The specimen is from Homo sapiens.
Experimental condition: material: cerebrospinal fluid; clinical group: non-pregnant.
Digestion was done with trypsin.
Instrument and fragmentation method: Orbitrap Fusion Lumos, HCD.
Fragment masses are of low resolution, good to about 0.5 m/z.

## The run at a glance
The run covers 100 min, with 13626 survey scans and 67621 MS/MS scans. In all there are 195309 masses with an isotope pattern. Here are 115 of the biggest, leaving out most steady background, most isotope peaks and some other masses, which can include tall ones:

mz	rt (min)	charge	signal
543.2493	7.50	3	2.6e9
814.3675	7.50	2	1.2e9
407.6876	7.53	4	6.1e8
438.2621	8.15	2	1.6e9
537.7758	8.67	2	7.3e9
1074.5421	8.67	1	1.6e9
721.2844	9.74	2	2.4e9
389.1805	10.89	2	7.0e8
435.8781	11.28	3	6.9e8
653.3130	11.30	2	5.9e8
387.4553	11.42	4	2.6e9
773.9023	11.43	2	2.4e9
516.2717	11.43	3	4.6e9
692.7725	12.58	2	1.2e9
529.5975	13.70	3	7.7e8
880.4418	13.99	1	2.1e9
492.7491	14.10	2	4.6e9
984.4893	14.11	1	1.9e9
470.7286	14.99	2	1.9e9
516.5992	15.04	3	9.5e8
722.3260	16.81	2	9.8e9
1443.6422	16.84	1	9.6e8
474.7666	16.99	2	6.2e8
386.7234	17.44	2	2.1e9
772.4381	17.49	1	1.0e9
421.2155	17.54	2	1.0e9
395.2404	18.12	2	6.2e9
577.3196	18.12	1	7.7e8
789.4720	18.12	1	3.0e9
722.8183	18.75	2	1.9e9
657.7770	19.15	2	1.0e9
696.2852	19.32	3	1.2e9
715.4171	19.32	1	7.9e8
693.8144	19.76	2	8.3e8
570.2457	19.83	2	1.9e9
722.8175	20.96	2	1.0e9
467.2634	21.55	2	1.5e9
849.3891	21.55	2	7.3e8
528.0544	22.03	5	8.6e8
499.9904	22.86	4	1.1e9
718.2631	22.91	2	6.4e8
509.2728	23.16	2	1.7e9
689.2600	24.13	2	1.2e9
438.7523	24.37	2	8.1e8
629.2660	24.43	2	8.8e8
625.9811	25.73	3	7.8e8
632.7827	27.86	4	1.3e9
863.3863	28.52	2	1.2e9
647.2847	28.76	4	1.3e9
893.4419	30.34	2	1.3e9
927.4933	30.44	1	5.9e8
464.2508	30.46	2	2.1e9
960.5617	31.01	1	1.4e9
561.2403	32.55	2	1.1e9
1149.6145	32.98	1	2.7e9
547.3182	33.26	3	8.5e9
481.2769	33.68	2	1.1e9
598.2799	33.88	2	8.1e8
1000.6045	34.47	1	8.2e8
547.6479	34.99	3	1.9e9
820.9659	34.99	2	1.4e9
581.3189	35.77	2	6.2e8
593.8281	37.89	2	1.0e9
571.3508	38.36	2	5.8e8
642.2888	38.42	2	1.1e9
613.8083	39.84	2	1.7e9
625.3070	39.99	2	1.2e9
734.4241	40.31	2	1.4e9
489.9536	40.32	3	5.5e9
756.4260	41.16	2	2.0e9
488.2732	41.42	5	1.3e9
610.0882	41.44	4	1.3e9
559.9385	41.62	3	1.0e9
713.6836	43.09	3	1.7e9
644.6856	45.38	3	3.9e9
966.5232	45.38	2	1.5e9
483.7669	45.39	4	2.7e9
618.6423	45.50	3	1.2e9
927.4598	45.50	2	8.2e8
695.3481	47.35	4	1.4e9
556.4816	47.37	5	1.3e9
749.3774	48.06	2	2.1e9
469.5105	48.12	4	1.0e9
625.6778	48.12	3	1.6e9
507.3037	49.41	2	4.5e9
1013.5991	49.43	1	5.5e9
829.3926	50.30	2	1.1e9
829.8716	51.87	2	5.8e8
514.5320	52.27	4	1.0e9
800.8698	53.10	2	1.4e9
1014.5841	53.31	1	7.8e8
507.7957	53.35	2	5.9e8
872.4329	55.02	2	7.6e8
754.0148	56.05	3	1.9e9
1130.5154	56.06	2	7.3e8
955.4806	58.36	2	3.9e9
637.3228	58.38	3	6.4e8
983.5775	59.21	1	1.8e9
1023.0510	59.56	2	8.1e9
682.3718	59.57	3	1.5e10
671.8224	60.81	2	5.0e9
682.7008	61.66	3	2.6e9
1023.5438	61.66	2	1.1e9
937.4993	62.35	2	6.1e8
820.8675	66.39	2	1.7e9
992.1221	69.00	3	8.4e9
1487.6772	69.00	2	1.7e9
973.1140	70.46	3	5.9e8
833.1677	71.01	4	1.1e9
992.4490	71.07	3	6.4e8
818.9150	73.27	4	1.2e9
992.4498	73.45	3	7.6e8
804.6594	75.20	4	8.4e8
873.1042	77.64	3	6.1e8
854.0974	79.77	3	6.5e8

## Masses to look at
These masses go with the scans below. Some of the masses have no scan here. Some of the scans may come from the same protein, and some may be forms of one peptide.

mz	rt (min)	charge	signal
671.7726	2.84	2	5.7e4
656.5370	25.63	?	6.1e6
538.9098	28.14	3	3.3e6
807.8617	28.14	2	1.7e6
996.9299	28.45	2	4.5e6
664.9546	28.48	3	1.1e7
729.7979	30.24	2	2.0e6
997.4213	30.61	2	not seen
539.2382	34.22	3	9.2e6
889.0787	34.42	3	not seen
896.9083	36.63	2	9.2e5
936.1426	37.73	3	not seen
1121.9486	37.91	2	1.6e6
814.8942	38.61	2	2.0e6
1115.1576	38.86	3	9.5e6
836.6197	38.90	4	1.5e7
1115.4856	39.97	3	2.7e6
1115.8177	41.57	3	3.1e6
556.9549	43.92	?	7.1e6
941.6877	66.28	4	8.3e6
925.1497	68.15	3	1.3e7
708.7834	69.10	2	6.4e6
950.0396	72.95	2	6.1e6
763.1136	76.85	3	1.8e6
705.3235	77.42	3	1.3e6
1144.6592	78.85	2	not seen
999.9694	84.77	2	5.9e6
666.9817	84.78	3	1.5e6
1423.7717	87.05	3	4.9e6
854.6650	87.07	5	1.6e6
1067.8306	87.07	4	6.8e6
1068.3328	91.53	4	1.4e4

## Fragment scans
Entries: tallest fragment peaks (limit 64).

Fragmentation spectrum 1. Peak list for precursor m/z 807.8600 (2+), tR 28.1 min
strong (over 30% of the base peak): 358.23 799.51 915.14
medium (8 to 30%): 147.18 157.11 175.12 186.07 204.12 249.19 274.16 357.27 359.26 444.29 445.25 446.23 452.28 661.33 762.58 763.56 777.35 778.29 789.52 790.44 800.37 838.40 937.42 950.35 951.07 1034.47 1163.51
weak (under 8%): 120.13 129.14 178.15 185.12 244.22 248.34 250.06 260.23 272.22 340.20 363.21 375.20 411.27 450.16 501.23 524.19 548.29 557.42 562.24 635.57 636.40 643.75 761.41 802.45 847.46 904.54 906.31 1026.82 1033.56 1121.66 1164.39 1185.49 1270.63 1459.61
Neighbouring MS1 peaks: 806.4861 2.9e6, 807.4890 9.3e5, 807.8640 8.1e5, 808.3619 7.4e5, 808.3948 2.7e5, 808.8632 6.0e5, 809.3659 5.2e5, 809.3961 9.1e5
Peptide: RC[+57.0215]LAFEC[+57.0215]PENYR, probability 0.99
Ions assigned: 175.12 y1 | 452.28 y3 | 838.40 y6 | 1185.49 y9 | 501.23 b4 | 777.35 b6 | 937.42 b7 | 1034.47 b8 | 1163.51 b9 | 157.11 y1-H2O | 661.33 y5-NH3 | 950.35 y7-NH3 | 129.14 a1 | 120.13 imm F | 1164.39 b9 M+1

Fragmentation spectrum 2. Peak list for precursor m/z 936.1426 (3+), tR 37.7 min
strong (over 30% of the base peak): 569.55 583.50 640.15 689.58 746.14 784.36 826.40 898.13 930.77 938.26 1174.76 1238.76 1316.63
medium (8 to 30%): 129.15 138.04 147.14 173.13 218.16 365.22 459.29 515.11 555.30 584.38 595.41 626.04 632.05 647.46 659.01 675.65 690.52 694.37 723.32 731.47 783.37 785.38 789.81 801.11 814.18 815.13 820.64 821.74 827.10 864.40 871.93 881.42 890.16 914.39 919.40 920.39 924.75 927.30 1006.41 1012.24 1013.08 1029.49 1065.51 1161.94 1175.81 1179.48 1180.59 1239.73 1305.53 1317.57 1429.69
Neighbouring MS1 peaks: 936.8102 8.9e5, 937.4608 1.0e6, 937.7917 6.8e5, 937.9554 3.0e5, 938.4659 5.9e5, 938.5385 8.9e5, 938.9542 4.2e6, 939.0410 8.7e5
Peptide: DRVYIHPFHLVIHNESTC[+57.0215]EQLAK, probability 0.99
Ions assigned: 147.14 y1 | 218.16 y2 | 459.29 y4 | 1065.51 y9 | 1179.48 y10 | 1316.63 y11 | 659.01 y11++ | 1429.69 y12 | 821.74 y14++ | 890.16 y15++ | 1012.24 y17++ | 898.13 y22+++ | 784.36 b6 | 881.42 b7 | 515.11 b8++ | 583.50 b9++ | 640.15 b10++ | 689.58 b11++ | 746.14 b12++ | 871.93 b14++ | 1174.76 b19++ | 1238.76 b20++ | 826.40 b20+++ | 129.15 y1-H2O | 919.40 y8-NH3 | 864.40 b7-NH3 | 647.46 b5 or b16-H2O+++ | 785.38 b6 M+1 | 920.39 y8-NH3 M+1 | 1180.59 y10 M+1 | 1317.57 y11 M+1

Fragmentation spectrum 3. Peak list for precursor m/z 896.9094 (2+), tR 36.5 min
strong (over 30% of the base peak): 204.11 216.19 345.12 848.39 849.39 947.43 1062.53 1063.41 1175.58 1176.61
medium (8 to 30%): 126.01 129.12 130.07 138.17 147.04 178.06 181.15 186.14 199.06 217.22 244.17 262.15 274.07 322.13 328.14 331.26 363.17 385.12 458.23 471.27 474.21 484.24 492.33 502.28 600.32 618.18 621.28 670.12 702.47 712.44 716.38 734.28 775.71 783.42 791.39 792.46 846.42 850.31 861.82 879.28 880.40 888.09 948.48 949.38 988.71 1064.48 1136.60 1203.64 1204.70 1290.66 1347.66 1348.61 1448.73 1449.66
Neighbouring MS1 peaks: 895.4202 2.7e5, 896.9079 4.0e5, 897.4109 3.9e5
Peptide: SQETGDLDVGGLQ[+0.9840]ETDK, probability 0.99
Ions assigned: 147.04 y1 | 262.15 y2 | 363.17 y3 | 492.33 y4 | 621.28 y5 | 734.28 y6 | 791.39 y7 | 848.39 y8 | 947.43 y9 | 1062.53 y10 | 1175.58 y11 | 1290.66 y12 | 1347.66 y13 | 1448.73 y14 | 216.19 b2 | 345.12 b3 | 618.18 b6 | 846.42 b8 | 129.12 y1-H2O | 244.17 y2-H2O | 716.38 y6-H2O | 199.06 b2-NH3 | 328.14 b3-NH3 | 600.32 b6-H2O | 474.21 y4-H2O or y9++ | 888.09 prec-H2O++ | 792.46 y7 M+1 | 849.39 y8 M+1 | 948.48 y9 M+1 | 1063.41 y10 M+1 | 1348.61 y13 M+1 | 1449.66 y14 M+1

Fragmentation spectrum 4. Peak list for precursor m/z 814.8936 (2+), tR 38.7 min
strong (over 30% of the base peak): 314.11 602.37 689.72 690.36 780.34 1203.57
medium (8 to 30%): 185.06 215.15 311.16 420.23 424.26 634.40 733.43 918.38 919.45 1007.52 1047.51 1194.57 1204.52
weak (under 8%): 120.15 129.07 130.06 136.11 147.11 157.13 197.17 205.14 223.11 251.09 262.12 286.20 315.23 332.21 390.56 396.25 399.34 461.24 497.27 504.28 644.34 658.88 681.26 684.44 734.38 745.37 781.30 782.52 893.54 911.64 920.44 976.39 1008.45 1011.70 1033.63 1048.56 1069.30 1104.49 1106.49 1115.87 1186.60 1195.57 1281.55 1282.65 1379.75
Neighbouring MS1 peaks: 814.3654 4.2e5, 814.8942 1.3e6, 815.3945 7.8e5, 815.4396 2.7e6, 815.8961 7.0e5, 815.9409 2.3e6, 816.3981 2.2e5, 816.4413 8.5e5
Peptide: YSPSFQ[+0.9840]GQVTISADK, probability 0.60; YSPSFQGQ[+0.9840]VTISADK, probability 0.35
Ions assigned (first sequence): 147.11 y1 | 262.12 y2 | 420.23 y4 | 634.40 y6 | 733.43 y7 | 918.38 y9 | 1047.51 y10 | 1194.57 y11 | 1281.55 y12 | 689.72 y13++ | 251.09 b2 | 129.07 y1-H2O | 223.11 a2 | 120.15 imm F | 734.38 y7 M+1 | 1048.56 y10 M+1 | 1195.57 y11 M+1 | 1282.65 y12 M+1

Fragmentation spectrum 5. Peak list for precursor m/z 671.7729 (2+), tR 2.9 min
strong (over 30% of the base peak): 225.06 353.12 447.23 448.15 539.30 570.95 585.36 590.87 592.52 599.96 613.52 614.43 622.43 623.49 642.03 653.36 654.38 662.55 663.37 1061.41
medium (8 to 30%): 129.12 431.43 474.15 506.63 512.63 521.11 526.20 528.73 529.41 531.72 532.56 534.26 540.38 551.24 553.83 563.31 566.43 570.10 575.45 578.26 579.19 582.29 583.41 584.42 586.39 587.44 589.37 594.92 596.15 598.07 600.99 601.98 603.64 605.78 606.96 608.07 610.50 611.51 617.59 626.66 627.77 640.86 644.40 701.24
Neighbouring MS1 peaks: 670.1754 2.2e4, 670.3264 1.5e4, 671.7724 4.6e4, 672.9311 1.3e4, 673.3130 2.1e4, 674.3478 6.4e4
Peptide: SGHGSC[+57.0215]DHGIC[+57.0215]R, probability 0.95
Ions assigned: 448.15 y3 | 642.03 y5 | 1061.41 y9 | 599.96 y10++ | 701.24 b7 | 662.55 prec-H2O++

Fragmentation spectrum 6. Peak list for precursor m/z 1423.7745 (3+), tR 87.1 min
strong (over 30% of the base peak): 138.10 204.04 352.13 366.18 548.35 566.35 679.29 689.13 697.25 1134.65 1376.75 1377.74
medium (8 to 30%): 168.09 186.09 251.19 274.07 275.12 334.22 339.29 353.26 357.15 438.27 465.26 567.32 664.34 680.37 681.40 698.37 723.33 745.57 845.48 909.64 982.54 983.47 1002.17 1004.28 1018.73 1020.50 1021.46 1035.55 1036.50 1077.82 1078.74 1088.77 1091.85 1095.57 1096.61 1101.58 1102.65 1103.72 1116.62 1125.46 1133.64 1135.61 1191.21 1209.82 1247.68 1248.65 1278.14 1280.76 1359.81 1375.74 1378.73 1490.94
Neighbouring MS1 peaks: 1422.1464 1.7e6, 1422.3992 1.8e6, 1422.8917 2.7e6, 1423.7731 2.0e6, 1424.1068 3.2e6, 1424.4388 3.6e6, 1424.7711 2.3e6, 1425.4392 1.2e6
Peptide: TIHLTMPQLVLQGSYDLQDLLAQAELPAILHTELNLQK via the M+1 peak, probability 0.85
Ions assigned: 275.12 y2 | 138.10 y2++ | 845.48 y7 | 982.54 y8 | 1095.57 y9 | 1376.75 y12 | 689.13 y12++ | 745.57 y13++ | 909.64 y16++ | 352.13 b3 | 465.26 b4 | 566.35 b5 | 697.25 b6 | 1035.55 b9 | 1134.65 b10 | 1247.68 b11 | 1375.74 b12 | 1020.50 b18++ | 1077.82 b19++ | 1359.81 y12-NH3 | 334.22 b3-H2O | 679.29 b6-H2O | 1116.62 b10-H2O | 548.35 y9++ or b5-H2O | 353.26 b3 M+1 | 567.32 b5 M+1 | 680.37 b6-H2O M+1 | 698.37 b6 M+1 | 983.47 y8 M+1 | 1036.50 b9 M+1 | 1096.61 y9 M+1 | 1135.61 b10 M+1 | 1377.74 y12 M+1

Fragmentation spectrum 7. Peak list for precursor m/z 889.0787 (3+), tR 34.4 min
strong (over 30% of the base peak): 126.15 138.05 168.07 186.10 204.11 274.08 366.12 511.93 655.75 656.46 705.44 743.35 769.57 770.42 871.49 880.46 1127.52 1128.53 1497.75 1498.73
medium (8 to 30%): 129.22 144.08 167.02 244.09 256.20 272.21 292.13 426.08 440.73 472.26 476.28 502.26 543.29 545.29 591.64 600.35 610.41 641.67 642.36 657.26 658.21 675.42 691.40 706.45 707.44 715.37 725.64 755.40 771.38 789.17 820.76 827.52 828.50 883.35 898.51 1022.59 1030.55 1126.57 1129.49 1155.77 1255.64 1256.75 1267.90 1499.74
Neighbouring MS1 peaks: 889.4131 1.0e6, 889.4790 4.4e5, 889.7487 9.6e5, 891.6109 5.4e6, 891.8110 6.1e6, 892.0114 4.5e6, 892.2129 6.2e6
Peptide: RDDDGALHAAC[+57.0215]QVQ[+0.9840]PSATLDAAQ[+0.9840]PR, probability 0.60; RDDDGALHAAC[+57.0215]Q[+0.9840]VQPSATLDAAQ[+0.9840]PR, probability 0.20; RDDDGALHAAC[+57.0215]QVQPSATLDAAQ[+0.9840]PR via the M+1 peak, probability 0.20
Ions assigned (first sequence): 472.26 y4 | 543.29 y5 | 1030.55 y10 | 1127.52 y11 | 641.67 y18+++ | 502.26 b4 | 743.35 b7 | 880.46 b8 | 440.73 b8++ | 476.28 b9++ | 1022.59 b10 | 511.93 b10++ | 591.64 b11++ | 655.75 b12++ | 705.44 b13++ | 769.57 b14++ | 129.22 a1 | 244.09 a2 | 715.37 a7 | 272.21 y2 or b2 | 883.35 prec-H2O+++ | 1128.53 y11 M+1

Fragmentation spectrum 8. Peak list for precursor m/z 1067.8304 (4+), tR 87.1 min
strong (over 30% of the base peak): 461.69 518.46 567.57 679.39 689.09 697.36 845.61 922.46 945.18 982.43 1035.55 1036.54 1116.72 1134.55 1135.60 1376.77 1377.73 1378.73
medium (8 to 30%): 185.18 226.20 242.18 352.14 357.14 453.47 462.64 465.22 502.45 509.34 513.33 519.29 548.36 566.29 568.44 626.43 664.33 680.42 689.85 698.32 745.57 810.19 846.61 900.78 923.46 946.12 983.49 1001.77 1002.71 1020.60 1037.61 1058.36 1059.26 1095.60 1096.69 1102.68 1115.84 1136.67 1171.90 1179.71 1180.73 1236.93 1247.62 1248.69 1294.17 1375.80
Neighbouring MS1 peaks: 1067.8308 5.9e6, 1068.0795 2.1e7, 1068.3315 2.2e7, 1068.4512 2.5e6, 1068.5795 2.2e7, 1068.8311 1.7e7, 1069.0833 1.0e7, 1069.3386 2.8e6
Peptide: TIHLTMPQLVLQGSYDLQDLLAQAELPAILHTELNLQK, probability 0.99
Ions assigned: 982.43 y8 | 1095.60 y9 | 1376.77 y12 | 689.09 y12++ | 745.57 y13++ | 810.19 y14++ | 945.18 y17++ | 1001.77 y18++ | 1058.36 y19++ | 1115.84 y20++ | 1179.71 y21++ | 1294.17 y23++ | 352.14 b3 | 465.22 b4 | 566.29 b5 | 697.36 b6 | 922.46 b8 | 461.69 b8++ | 1035.55 b9 | 518.46 b9++ | 1247.62 b11 | 1375.80 b12 | 679.39 b6-H2O | 548.36 y9++ or b5-H2O | 845.61 y15++ or y7 | 1134.55 b10 or b20++ | 680.42 b6-H2O M+1 | 698.32 b6 M+1 | 923.46 b8 M+1 | 983.49 y8 M+1 | 1036.54 b9 M+1 | 1096.69 y9 M+1 | 1377.73 y12 M+1

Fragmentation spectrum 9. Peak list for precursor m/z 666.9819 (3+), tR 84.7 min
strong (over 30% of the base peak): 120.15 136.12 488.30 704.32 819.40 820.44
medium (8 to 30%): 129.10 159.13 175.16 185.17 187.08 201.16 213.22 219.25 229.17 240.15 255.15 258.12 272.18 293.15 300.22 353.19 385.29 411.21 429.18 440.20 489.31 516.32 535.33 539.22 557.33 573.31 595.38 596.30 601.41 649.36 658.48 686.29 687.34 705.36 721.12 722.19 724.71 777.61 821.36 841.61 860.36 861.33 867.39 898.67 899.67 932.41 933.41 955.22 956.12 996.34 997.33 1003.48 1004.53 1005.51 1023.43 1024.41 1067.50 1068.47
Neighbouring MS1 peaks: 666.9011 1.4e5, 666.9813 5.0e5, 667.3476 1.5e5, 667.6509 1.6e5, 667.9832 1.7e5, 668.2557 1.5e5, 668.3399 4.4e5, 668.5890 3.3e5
Peptide: EQLGEFYEALDCLCIPR, probability 0.99
Ions assigned: 175.16 y1 | 272.18 y2 | 385.29 y3 | 488.30 y4 | 601.41 y5 | 819.40 y7 | 932.41 y8 | 1003.48 y9 | 258.12 b2 | 557.33 b5 | 867.39 b7 | 996.34 b8 | 1067.50 b9 | 255.15 y2-NH3 | 240.15 b2-H2O | 411.21 b4-NH3 | 539.22 b5-H2O | 686.29 b6-H2O or y6-H2O | 704.32 y6 or b6 | 120.15 imm F | 136.12 imm Y | 489.31 y4 M+1 | 820.44 y7 M+1 | 933.41 y8 M+1 | 997.33 b8 M+1

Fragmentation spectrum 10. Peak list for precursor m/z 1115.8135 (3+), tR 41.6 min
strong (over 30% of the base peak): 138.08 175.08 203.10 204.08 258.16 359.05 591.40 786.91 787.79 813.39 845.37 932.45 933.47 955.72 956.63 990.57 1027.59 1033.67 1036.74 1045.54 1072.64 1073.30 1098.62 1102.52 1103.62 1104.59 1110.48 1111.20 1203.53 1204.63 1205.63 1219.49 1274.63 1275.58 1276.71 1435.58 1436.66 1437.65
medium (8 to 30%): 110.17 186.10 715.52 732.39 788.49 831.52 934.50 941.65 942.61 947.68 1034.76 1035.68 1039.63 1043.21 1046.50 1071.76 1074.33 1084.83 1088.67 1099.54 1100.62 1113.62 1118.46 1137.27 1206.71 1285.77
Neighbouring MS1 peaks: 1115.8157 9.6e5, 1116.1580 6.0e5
Peptide: MVQEQC[+57.0215]C[+57.0215]HSQ[+0.9840]LEELHC[+57.0215]ATGISLANEQ[+0.9840]DR, probability 0.45; MVQEQC[+57.0215]C[+57.0215]HSQ[+0.9840]LEELHC[+57.0215]ATGISLAN[+0.9840]EQDR, probability 0.20; MVQEQ[+0.9840]C[+57.0215]C[+57.0215]HSQ[+0.9840]LEELHC[+57.0215]ATGISLANEQDR, probability 0.10
Ions assigned (first sequence): 175.08 y1 | 933.47 y8 | 1046.50 y9 | 1204.63 y11 | 1275.58 y12 | 1435.58 y13 | 786.91 y14++ | 1137.27 y20++ | 1285.77 y22++ | 359.05 b3 | 1073.30 b8 | 955.72 b15++ | 1071.76 b17++ | 203.10 a2 | 110.17 imm H | 934.50 y8 M+1 | 1074.33 b8 M+1 | 1276.71 y12 M+1 | 1436.66 y13 M+1

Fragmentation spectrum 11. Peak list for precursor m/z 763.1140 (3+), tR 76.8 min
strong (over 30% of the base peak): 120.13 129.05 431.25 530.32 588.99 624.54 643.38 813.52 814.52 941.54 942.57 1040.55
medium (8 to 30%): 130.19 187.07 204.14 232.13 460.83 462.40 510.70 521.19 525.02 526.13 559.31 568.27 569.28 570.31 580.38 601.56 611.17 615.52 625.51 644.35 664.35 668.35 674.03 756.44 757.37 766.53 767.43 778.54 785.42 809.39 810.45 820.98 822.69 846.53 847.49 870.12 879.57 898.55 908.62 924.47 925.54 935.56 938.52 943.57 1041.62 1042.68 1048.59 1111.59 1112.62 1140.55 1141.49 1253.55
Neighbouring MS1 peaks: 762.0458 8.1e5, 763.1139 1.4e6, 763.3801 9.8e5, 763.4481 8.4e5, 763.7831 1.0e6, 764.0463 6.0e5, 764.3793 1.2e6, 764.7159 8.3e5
Peptide: LDAHKVLSALQAVQGLLVAQGR, probability 0.99
Ions assigned: 232.13 y2 | 431.25 y4 | 530.32 y5 | 643.38 y6 | 756.44 y7 | 813.52 y8 | 941.54 y9 | 1040.55 y10 | 1111.59 y11 | 664.35 b6 | 935.56 b9 | 1048.59 b10 | 525.02 b10++ | 588.99 b11++ | 624.54 b12++ | 674.03 b13++ | 766.53 b15++ | 879.57 b17++ | 924.47 y9-NH3 | 846.53 b8-H2O | 615.52 b12-H2O++ | 814.52 y8 M+1 | 925.54 y9-NH3 M+1 | 942.57 y9 M+1 | 1041.62 y10 M+1 | 1112.62 y11 M+1

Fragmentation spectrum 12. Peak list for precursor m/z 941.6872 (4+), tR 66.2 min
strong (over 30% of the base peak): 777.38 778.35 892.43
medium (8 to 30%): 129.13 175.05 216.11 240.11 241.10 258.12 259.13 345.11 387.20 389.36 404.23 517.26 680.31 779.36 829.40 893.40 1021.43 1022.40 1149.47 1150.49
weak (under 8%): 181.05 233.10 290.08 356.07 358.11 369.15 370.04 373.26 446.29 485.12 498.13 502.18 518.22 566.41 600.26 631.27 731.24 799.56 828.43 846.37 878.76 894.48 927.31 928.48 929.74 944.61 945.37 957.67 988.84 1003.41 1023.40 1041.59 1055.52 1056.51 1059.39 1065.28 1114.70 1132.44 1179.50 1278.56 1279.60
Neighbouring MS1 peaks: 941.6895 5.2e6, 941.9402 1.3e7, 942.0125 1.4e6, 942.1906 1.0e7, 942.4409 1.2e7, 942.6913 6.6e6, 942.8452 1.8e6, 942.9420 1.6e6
Against scan 3, this peptide measures about 1970.92 Da heavier. The peaks in common include scan 3's b2, b3 and b8.
Peptide: SQETGDLDVGGLQETDKIIEVEEEQEDPYLNDR, probability 0.99
Ions assigned: 175.05 y1 | 290.08 y2 | 404.23 y3 | 517.26 y4 | 680.31 y5 | 777.38 y6 | 389.36 y6++ | 892.43 y7 | 1021.43 y8 | 1149.47 y9 | 1278.56 y10 | 216.11 b2 | 345.11 b3 | 446.29 b4 | 731.24 b7 | 846.37 b8 | 1059.39 b11 | 1114.70 b21++ | 387.20 y3-NH3 | 1003.41 y8-H2O | 1132.44 y9-NH3 | 485.12 b5-H2O | 600.26 b6-H2O | 927.31 b9-H2O | 518.22 y4 M+1 | 778.35 y6 M+1 | 893.40 y7 M+1 | 1022.40 y8 M+1 | 1150.49 y9 M+1 | 1279.60 y10 M+1

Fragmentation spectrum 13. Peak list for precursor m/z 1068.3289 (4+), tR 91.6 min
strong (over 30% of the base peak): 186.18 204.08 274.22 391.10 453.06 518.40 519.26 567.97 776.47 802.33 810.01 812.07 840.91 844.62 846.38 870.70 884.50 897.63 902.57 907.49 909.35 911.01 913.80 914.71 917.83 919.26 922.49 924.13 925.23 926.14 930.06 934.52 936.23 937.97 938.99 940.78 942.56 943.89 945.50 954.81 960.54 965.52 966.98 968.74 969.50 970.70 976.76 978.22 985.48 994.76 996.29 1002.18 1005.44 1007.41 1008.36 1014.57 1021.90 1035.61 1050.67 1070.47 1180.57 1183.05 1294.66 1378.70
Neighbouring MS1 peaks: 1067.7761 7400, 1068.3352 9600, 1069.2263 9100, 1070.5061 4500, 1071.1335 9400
Peptide: unassigned

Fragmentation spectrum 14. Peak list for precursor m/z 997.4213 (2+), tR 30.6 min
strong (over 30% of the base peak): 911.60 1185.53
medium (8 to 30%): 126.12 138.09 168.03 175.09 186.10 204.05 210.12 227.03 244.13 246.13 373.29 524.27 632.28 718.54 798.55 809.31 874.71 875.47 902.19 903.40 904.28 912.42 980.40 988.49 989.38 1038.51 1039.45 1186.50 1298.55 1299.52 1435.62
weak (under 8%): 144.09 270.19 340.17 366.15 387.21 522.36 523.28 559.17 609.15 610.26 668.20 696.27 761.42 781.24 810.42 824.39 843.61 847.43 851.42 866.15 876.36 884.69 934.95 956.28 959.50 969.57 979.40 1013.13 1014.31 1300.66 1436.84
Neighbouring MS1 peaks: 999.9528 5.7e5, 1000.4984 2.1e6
Peptide: GDPEC[+57.0215]HLFYNEQQ[+0.9840]EAR, probability 0.50; GDPEC[+57.0215]HLFYNEQ[+0.9840]QEAR, probability 0.45
Ions assigned (first sequence): 175.09 y1 | 246.13 y2 | 632.28 y5 | 761.42 y6 | 875.47 y7 | 1038.51 y8 | 1185.53 y9 | 1298.55 y10 | 1435.62 y11 | 718.54 y11++ | 798.55 y12++ | 911.60 y14++ | 270.19 b3 | 559.17 b5 | 696.27 b6 | 809.31 b7 | 956.28 b8 | 668.20 a6 | 781.24 a7 | 988.49 prec-H2O++ | 989.38 prec-NH3++ | 810.42 b7 M+1 | 876.36 y7 M+1 | 1039.45 y8 M+1 | 1186.50 y9 M+1 | 1299.52 y10 M+1

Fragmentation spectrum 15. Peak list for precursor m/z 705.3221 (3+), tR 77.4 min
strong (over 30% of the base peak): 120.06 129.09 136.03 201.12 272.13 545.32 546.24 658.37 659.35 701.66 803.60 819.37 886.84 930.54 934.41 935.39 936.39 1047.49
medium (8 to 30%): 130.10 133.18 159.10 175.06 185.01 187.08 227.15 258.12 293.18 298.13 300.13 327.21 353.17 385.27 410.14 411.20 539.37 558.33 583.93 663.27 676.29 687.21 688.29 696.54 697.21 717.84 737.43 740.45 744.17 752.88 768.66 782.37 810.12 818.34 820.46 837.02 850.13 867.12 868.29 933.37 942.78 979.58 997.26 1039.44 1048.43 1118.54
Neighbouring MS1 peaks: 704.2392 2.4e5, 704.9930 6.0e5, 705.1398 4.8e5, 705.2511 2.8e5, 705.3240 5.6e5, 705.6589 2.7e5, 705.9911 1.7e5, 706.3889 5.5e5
Peptide: unknown

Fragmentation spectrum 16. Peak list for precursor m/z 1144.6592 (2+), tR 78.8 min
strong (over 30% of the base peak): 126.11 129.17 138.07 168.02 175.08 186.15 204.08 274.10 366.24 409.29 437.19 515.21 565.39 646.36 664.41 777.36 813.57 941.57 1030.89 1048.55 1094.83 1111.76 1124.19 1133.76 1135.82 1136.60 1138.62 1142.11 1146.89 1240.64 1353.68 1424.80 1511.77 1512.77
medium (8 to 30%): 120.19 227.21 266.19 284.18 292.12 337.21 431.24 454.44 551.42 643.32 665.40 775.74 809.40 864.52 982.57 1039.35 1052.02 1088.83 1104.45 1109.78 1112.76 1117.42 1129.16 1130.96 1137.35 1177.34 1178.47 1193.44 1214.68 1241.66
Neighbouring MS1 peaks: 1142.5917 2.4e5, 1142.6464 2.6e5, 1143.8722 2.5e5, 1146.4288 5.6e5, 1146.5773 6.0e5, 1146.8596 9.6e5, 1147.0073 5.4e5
Against scan 11, the neutral mass is about 0.98 Da heavier. Recurring here: scan 11's b6, b10, y4, y6, y8, y9 and y11.
Peptide: LDAHKVLSALQ[+0.9840]AVQGLLVAQGR, probability 0.95
Ions assigned: 175.08 y1 | 431.24 y4 | 643.32 y6 | 813.57 y8 | 941.57 y9 | 1111.76 y11 | 1240.64 y12 | 1353.68 y13 | 1424.80 y14 | 1511.77 y15 | 1030.89 y20++ | 437.19 b4 | 565.39 b5 | 664.41 b6 | 777.36 b7 | 864.52 b8 | 1048.55 b10 | 646.36 b6-H2O | 1135.82 prec-H2O++ | 665.40 b6 M+1 | 1112.76 y11 M+1 | 1241.66 y12 M+1 | 1512.77 y15 M+1

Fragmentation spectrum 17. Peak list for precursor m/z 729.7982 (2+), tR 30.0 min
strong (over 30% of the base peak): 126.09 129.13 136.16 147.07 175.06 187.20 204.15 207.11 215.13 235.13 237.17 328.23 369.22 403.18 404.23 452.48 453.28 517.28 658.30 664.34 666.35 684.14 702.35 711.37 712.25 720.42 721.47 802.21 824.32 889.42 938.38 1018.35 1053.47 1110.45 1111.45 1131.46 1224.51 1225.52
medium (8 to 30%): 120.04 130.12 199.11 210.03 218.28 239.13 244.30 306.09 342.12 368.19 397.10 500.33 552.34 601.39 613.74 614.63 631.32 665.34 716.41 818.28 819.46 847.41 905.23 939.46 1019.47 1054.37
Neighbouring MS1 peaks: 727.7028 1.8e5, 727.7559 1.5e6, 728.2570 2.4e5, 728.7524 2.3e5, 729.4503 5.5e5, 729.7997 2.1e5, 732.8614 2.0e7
Peptide: AYNGDNC[+57.0215]FNPMR, probability 0.99
Ions assigned: 175.06 y1 | 306.09 y2 | 403.18 y3 | 517.28 y4 | 664.34 y5 | 824.32 y6 | 938.38 y7 | 1053.47 y8 | 1110.45 y9 | 1224.51 y10 | 235.13 b2 | 500.33 y4-NH3 | 207.11 a2 | 120.04 imm F | 136.16 imm Y | 665.34 y5 M+1 | 939.46 y7 M+1 | 1111.45 y9 M+1

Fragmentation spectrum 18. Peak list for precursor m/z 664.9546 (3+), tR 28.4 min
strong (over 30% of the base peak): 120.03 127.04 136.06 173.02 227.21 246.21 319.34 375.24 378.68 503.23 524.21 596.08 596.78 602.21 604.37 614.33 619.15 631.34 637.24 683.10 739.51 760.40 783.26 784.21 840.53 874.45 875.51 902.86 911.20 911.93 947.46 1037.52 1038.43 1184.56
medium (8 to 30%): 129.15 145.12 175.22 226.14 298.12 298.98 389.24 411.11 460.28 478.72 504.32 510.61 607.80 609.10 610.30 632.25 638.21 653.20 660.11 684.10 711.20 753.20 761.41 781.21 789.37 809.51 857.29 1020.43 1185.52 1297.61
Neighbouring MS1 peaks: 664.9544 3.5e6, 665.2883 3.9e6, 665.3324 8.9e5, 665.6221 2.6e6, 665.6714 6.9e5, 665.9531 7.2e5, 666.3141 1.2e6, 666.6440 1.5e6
Peptide: GDPEC[+57.0215]HLFYNEQQEAR, probability 0.99
Ions assigned: 175.22 y1 | 246.21 y2 | 375.24 y3 | 503.23 y4 | 631.34 y5 | 760.40 y6 | 874.45 y7 | 1037.52 y8 | 1184.56 y9 | 1297.61 y10 | 911.20 y14++ | 607.80 y14+++ | 173.02 b2 | 478.72 b8++ | 1020.43 y8-NH3 | 145.12 a2 | 120.03 imm F | 136.06 imm Y | 504.32 y4 M+1 | 632.25 y5 M+1 | 761.41 y6 M+1 | 1185.52 y9 M+1

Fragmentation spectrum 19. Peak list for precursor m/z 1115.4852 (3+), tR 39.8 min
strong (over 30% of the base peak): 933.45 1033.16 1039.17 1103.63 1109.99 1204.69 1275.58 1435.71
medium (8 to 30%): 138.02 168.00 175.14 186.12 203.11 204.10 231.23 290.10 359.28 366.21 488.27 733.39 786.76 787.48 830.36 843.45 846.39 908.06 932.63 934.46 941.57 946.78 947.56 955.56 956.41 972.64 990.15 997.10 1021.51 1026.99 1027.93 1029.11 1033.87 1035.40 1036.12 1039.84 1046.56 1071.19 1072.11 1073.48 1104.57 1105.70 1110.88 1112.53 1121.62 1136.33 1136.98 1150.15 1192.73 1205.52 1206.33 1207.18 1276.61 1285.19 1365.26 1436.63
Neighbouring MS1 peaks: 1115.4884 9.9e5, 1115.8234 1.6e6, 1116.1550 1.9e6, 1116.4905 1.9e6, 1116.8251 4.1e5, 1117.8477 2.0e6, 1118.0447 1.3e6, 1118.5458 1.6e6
Peptide: MVQEQC[+57.0215]C[+57.0215]HSQLEELHC[+57.0215]ATGISLANEQ[+0.9840]DR, probability 0.75; MVQEQC[+57.0215]C[+57.0215]HSQLEELHC[+57.0215]ATGISLAN[+0.9840]EQDR, probability 0.20
Ions assigned (first sequence): 175.14 y1 | 290.10 y2 | 733.39 y6 | 846.39 y7 | 933.45 y8 | 1046.56 y9 | 1103.63 y10 | 1204.69 y11 | 1275.58 y12 | 1435.71 y13 | 843.45 y15++ | 908.06 y16++ | 972.64 y17++ | 1029.11 y18++ | 1136.98 y20++ | 1285.19 y22++ | 1365.26 y23++ | 1039.17 y26+++ | 231.23 b2 | 359.28 b3 | 488.27 b4 | 1073.48 b8 | 830.36 b13++ | 955.56 b15++ | 1035.40 b16++ | 1071.19 b17++ | 1121.62 b18++ | 1150.15 b19++ | 1112.53 b18-H2O++ | 203.11 a2 | 934.46 y8 M+1 | 1104.57 y10 M+1 | 1205.52 y11 M+1 | 1276.61 y12 M+1 | 1436.63 y13 M+1

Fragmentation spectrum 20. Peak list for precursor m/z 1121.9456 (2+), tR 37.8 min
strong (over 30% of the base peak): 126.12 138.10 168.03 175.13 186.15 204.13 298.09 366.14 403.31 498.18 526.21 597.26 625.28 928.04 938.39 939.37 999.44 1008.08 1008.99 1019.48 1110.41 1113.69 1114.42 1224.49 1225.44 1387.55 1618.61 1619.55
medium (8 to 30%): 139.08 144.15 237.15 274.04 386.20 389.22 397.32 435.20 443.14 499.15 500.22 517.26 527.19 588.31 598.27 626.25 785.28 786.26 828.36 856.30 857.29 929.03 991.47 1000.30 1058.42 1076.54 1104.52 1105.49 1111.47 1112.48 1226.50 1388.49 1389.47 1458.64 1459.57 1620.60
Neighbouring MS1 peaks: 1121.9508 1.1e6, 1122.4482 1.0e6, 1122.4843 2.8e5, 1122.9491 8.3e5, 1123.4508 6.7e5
Compared with scan 17, this peptide measures about 784.29 Da heavier. Shared peaks include that scan's y1, y3, y4, y7, y9 and y10. Moved by the same mass: that scan's b2 to 1019.48 (b8 here).
Peptide: LDC[+57.0215]HVC[+57.0215]AYNGDNC[+57.0215]FNPMR, probability 0.99
Ions assigned: 175.13 y1 | 403.31 y3 | 517.26 y4 | 938.39 y7 | 1110.41 y9 | 1224.49 y10 | 1387.55 y11 | 1458.64 y12 | 1618.61 y13 | 928.04 y15++ | 1008.08 y16++ | 389.22 b3 | 526.21 b4 | 625.28 b5 | 785.28 b6 | 856.30 b7 | 1019.48 b8 | 386.20 y3-NH3 | 498.18 a4 | 597.26 a5 | 828.36 a7 | 991.47 a8 | 1105.49 a9 | 527.19 b4 M+1 | 626.25 b5 M+1 | 786.26 b6 M+1 | 857.29 b7 M+1 | 939.37 y7 M+1 | 1111.47 y9 M+1 | 1225.44 y10 M+1 | 1388.49 y11 M+1 | 1459.57 y12 M+1 | 1619.55 y13 M+1

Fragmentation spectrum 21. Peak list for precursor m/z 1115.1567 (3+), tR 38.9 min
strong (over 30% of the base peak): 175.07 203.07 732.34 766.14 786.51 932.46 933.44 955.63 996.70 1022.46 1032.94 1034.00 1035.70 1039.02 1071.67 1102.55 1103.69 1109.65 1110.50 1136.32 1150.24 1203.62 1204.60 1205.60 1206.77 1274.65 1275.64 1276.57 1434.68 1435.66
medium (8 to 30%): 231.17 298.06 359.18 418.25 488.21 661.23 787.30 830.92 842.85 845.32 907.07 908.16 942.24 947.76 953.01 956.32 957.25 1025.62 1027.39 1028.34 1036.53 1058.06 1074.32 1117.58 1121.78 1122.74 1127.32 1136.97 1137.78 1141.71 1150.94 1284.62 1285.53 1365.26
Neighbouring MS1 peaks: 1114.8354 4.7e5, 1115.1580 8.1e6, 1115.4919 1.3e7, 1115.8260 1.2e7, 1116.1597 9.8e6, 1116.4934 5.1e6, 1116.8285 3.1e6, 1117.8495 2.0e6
Peptide: MVQEQC[+57.0215]C[+57.0215]HSQLEELHC[+57.0215]ATGISLANEQDR, probability 0.99
Ions assigned: 175.07 y1 | 418.25 y3 | 661.23 y5 | 732.34 y6 | 845.32 y7 | 932.46 y8 | 1102.55 y10 | 1203.62 y11 | 1274.65 y12 | 1434.68 y13 | 786.51 y14++ | 842.85 y15++ | 1028.34 y18++ | 1136.32 y20++ | 1204.60 y21++ | 1284.62 y22++ | 953.01 y24+++ | 231.17 b2 | 359.18 b3 | 488.21 b4 | 766.14 b12++ | 955.63 b15++ | 1035.70 b16++ | 1121.78 b18++ | 1150.24 b19++ | 203.07 a2

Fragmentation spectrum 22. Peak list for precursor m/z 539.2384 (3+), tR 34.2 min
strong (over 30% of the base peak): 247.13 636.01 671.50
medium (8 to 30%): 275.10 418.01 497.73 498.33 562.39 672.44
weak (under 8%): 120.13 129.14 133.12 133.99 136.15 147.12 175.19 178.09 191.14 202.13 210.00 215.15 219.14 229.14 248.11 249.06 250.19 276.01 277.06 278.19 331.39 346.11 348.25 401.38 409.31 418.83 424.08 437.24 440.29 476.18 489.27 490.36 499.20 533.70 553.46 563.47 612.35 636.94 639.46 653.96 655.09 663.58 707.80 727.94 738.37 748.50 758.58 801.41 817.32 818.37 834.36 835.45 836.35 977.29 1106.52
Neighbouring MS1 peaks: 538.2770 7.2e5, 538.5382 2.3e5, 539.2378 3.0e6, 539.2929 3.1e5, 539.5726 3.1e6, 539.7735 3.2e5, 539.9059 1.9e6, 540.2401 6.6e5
Peptide: no confident match

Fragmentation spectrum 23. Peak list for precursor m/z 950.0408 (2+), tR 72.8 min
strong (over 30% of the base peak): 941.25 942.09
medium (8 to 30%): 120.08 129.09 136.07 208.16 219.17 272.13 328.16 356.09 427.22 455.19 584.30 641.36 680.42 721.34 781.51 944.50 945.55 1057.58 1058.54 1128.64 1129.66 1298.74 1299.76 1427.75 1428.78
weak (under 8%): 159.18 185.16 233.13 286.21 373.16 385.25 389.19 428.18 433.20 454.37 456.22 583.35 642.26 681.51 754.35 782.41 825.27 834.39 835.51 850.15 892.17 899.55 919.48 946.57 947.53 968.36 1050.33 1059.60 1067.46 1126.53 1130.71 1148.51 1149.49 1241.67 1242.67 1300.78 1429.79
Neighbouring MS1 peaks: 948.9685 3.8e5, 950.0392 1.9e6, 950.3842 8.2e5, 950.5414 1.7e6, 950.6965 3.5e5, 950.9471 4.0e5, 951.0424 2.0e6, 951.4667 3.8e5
Peptide: QPFVQ[+0.9840]GLALYTPVVLPR, probability 0.90
Ions assigned: 272.13 y2 | 385.25 y3 | 680.42 y6 | 781.51 y7 | 944.50 y8 | 1057.58 y9 | 1128.64 y10 | 1241.67 y11 | 1298.74 y12 | 1427.75 y13 | 373.16 b3 | 208.16 b2-H2O | 356.09 b3-NH3 | 455.19 b4-NH3 | 584.30 b5-NH3 | 754.35 b7-NH3 | 941.25 prec-H2O++ | 120.08 imm F | 136.07 imm Y | 456.22 b4-NH3 M+1 | 681.51 y6 M+1 | 1058.54 y9 M+1 | 1129.66 y10 M+1 | 1299.76 y12 M+1 | 1428.78 y13 M+1

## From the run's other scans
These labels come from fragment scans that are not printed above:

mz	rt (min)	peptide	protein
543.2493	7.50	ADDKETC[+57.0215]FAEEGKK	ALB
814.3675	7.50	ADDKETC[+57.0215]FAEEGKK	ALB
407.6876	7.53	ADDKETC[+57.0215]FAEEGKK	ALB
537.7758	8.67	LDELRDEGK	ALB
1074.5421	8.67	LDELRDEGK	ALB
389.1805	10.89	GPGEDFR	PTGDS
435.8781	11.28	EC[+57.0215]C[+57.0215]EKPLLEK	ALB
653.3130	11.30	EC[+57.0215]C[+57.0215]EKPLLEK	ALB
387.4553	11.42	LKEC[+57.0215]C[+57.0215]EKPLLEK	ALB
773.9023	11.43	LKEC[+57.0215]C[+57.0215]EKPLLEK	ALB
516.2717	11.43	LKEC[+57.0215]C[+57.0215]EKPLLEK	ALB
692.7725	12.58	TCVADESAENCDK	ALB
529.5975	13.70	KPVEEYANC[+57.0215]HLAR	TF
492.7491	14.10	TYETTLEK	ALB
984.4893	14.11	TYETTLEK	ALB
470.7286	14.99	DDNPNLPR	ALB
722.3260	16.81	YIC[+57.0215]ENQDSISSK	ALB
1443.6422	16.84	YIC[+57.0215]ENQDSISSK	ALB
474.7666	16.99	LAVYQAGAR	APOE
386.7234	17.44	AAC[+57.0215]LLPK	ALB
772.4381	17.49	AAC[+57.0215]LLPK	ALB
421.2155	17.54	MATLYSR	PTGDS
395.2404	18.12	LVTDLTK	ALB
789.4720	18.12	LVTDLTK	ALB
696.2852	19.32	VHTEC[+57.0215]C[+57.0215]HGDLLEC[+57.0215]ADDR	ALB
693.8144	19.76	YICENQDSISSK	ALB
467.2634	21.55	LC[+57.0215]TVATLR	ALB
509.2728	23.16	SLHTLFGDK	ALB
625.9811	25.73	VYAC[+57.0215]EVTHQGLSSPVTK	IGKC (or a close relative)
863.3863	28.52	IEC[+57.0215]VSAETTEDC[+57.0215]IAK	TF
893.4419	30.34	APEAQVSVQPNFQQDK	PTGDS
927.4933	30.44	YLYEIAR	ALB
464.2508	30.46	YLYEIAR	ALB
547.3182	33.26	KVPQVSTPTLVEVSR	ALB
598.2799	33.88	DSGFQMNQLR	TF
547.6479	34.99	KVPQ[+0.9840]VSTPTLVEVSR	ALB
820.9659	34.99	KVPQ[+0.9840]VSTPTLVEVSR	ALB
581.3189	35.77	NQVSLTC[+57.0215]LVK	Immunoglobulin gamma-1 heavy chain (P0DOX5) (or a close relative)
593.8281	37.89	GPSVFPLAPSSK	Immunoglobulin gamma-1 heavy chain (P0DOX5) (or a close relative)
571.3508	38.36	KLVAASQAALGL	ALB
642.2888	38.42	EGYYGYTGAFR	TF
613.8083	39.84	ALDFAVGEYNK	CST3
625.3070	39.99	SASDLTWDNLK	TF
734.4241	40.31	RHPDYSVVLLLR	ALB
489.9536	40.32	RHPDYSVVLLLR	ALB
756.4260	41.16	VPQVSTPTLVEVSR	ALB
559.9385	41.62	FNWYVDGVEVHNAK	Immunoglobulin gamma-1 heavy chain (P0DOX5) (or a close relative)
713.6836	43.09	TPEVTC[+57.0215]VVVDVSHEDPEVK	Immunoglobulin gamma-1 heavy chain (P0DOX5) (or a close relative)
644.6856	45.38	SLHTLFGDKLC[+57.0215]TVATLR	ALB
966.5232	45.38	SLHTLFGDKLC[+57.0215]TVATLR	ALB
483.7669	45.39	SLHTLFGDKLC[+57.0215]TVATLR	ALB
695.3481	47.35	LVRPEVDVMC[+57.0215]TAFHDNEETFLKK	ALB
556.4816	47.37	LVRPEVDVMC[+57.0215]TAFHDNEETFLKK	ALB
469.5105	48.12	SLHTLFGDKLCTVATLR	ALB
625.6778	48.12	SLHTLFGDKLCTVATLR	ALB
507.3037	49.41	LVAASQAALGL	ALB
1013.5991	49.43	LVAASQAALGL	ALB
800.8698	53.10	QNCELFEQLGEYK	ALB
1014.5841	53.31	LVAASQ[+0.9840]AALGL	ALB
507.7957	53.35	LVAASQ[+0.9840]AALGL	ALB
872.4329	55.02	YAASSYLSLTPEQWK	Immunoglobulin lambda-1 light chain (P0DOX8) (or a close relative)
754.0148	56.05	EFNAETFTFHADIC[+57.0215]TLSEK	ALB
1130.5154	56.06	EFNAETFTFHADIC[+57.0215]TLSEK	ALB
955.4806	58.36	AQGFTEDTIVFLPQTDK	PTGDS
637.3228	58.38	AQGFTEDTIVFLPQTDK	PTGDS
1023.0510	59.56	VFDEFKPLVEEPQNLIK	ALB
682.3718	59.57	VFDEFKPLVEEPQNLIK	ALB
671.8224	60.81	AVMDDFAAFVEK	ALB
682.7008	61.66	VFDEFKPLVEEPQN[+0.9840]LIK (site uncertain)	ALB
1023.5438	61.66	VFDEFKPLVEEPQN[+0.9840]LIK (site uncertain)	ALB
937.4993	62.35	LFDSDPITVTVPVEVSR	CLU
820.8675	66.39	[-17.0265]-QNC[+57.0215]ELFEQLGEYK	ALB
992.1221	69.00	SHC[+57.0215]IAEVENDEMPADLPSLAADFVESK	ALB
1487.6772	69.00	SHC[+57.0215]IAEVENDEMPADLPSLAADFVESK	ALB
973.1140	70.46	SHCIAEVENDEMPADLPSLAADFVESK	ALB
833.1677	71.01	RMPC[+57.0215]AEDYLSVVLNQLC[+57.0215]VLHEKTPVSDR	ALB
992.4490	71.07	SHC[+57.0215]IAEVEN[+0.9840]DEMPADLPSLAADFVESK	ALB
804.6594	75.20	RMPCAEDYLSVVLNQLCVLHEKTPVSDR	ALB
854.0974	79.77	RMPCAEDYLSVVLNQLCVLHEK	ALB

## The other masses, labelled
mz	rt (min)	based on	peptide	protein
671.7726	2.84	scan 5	SGHGSC[+57.0215]DHGIC[+57.0215]R	RELN
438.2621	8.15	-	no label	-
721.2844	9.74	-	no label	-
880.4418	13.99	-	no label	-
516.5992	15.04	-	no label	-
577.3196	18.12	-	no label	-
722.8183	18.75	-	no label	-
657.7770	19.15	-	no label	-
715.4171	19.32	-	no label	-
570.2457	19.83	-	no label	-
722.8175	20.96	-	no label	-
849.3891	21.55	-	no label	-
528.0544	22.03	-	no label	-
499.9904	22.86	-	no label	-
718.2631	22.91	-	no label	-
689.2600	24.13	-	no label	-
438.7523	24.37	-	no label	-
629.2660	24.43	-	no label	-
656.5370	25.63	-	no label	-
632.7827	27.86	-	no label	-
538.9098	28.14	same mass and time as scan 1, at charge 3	RC[+57.0215]LAFEC[+57.0215]PENYR	FBLN1
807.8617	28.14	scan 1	RC[+57.0215]LAFEC[+57.0215]PENYR	FBLN1
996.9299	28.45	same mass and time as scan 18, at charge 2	GDPEC[+57.0215]HLFYNEQQEAR	IGFBP2
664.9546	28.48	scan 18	GDPEC[+57.0215]HLFYNEQQEAR	IGFBP2
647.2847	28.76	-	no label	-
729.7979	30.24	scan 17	AYNGDNC[+57.0215]FNPMR	LYNX1
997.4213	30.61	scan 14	GDPEC[+57.0215]HLFYNEQQ[+0.9840]EAR (site uncertain)	IGFBP2
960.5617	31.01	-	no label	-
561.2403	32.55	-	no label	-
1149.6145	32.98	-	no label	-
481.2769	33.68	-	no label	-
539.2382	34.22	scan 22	no label	-
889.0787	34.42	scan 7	RDDDGALHAAC[+57.0215]QVQ[+0.9840]PSATLDAAQ[+0.9840]PR (modification uncertain)	SOD3
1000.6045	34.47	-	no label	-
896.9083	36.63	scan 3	SQETGDLDVGGLQ[+0.9840]ETDK	FBLN1
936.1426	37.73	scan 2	DRVYIHPFHLVIHNESTC[+57.0215]EQLAK	AGT
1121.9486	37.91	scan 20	LDC[+57.0215]HVC[+57.0215]AYNGDNC[+57.0215]FNPMR	LYNX1
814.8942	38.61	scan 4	YSPSFQ[+0.9840]GQVTISADK (site uncertain)	IGHV5-51
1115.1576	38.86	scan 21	MVQEQC[+57.0215]C[+57.0215]HSQLEELHC[+57.0215]ATGISLANEQDR	FBLN1
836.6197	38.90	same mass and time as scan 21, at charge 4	MVQEQC[+57.0215]C[+57.0215]HSQLEELHC[+57.0215]ATGISLANEQDR	FBLN1
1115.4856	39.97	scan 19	MVQEQC[+57.0215]C[+57.0215]HSQLEELHC[+57.0215]ATGISLANEQ[+0.9840]DR (site uncertain)	FBLN1
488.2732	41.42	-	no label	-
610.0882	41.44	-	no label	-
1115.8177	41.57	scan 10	MVQEQC[+57.0215]C[+57.0215]HSQ[+0.9840]LEELHC[+57.0215]ATGISLANEQ[+0.9840]DR (only a guess)	FBLN1, if the peptide is right
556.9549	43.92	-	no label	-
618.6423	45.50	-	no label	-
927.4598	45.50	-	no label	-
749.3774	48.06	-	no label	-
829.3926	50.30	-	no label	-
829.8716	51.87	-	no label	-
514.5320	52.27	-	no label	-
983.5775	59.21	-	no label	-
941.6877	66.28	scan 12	SQETGDLDVGGLQETDKIIEVEEEQEDPYLNDR	FBLN1
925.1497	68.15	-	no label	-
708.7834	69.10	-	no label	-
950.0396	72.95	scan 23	QPFVQ[+0.9840]GLALYTPVVLPR	AGT
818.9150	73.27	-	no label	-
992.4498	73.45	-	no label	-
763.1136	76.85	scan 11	LDAHKVLSALQAVQGLLVAQGR	AGT
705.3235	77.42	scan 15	no label	-
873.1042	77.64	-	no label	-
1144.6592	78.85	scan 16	LDAHKVLSALQ[+0.9840]AVQGLLVAQGR	AGT
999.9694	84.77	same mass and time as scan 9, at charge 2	EQLGEFYEALDCLCIPR	ORM2
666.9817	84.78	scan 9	EQLGEFYEALDCLCIPR	ORM2
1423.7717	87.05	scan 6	TIHLTMPQLVLQGSYDLQDLLAQAELPAILHTELNLQK via the M+1 peak	AGT
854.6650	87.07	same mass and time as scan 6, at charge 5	TIHLTMPQLVLQGSYDLQDLLAQAELPAILHTELNLQK via the M+1 peak	AGT
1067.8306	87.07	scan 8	TIHLTMPQLVLQGSYDLQDLLAQAELPAILHTELNLQK	AGT
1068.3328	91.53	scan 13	no label	-

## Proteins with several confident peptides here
- Scans 1, 3, 12, 19 and 21: 4 peptides of Fibulin-1 (FBLN1, P23142). These scans cover residues 63-90, 147-179 and 550-561 of its 703 residues. Scan 10 may belong here too.
- Scans 2, 6, 8, 11, 16 and 23: 4 peptides of Angiotensinogen (AGT, P01019). These scans cover residues 25-47, 166-187, 212-228 and 367-404 of its 476 residues.
- Scans 17 and 20: 2 peptides of Ly-6/neurotoxin-like protein 1 (LYNX1, P0DP58). These scans cover residues 21-38 of its 116 residues.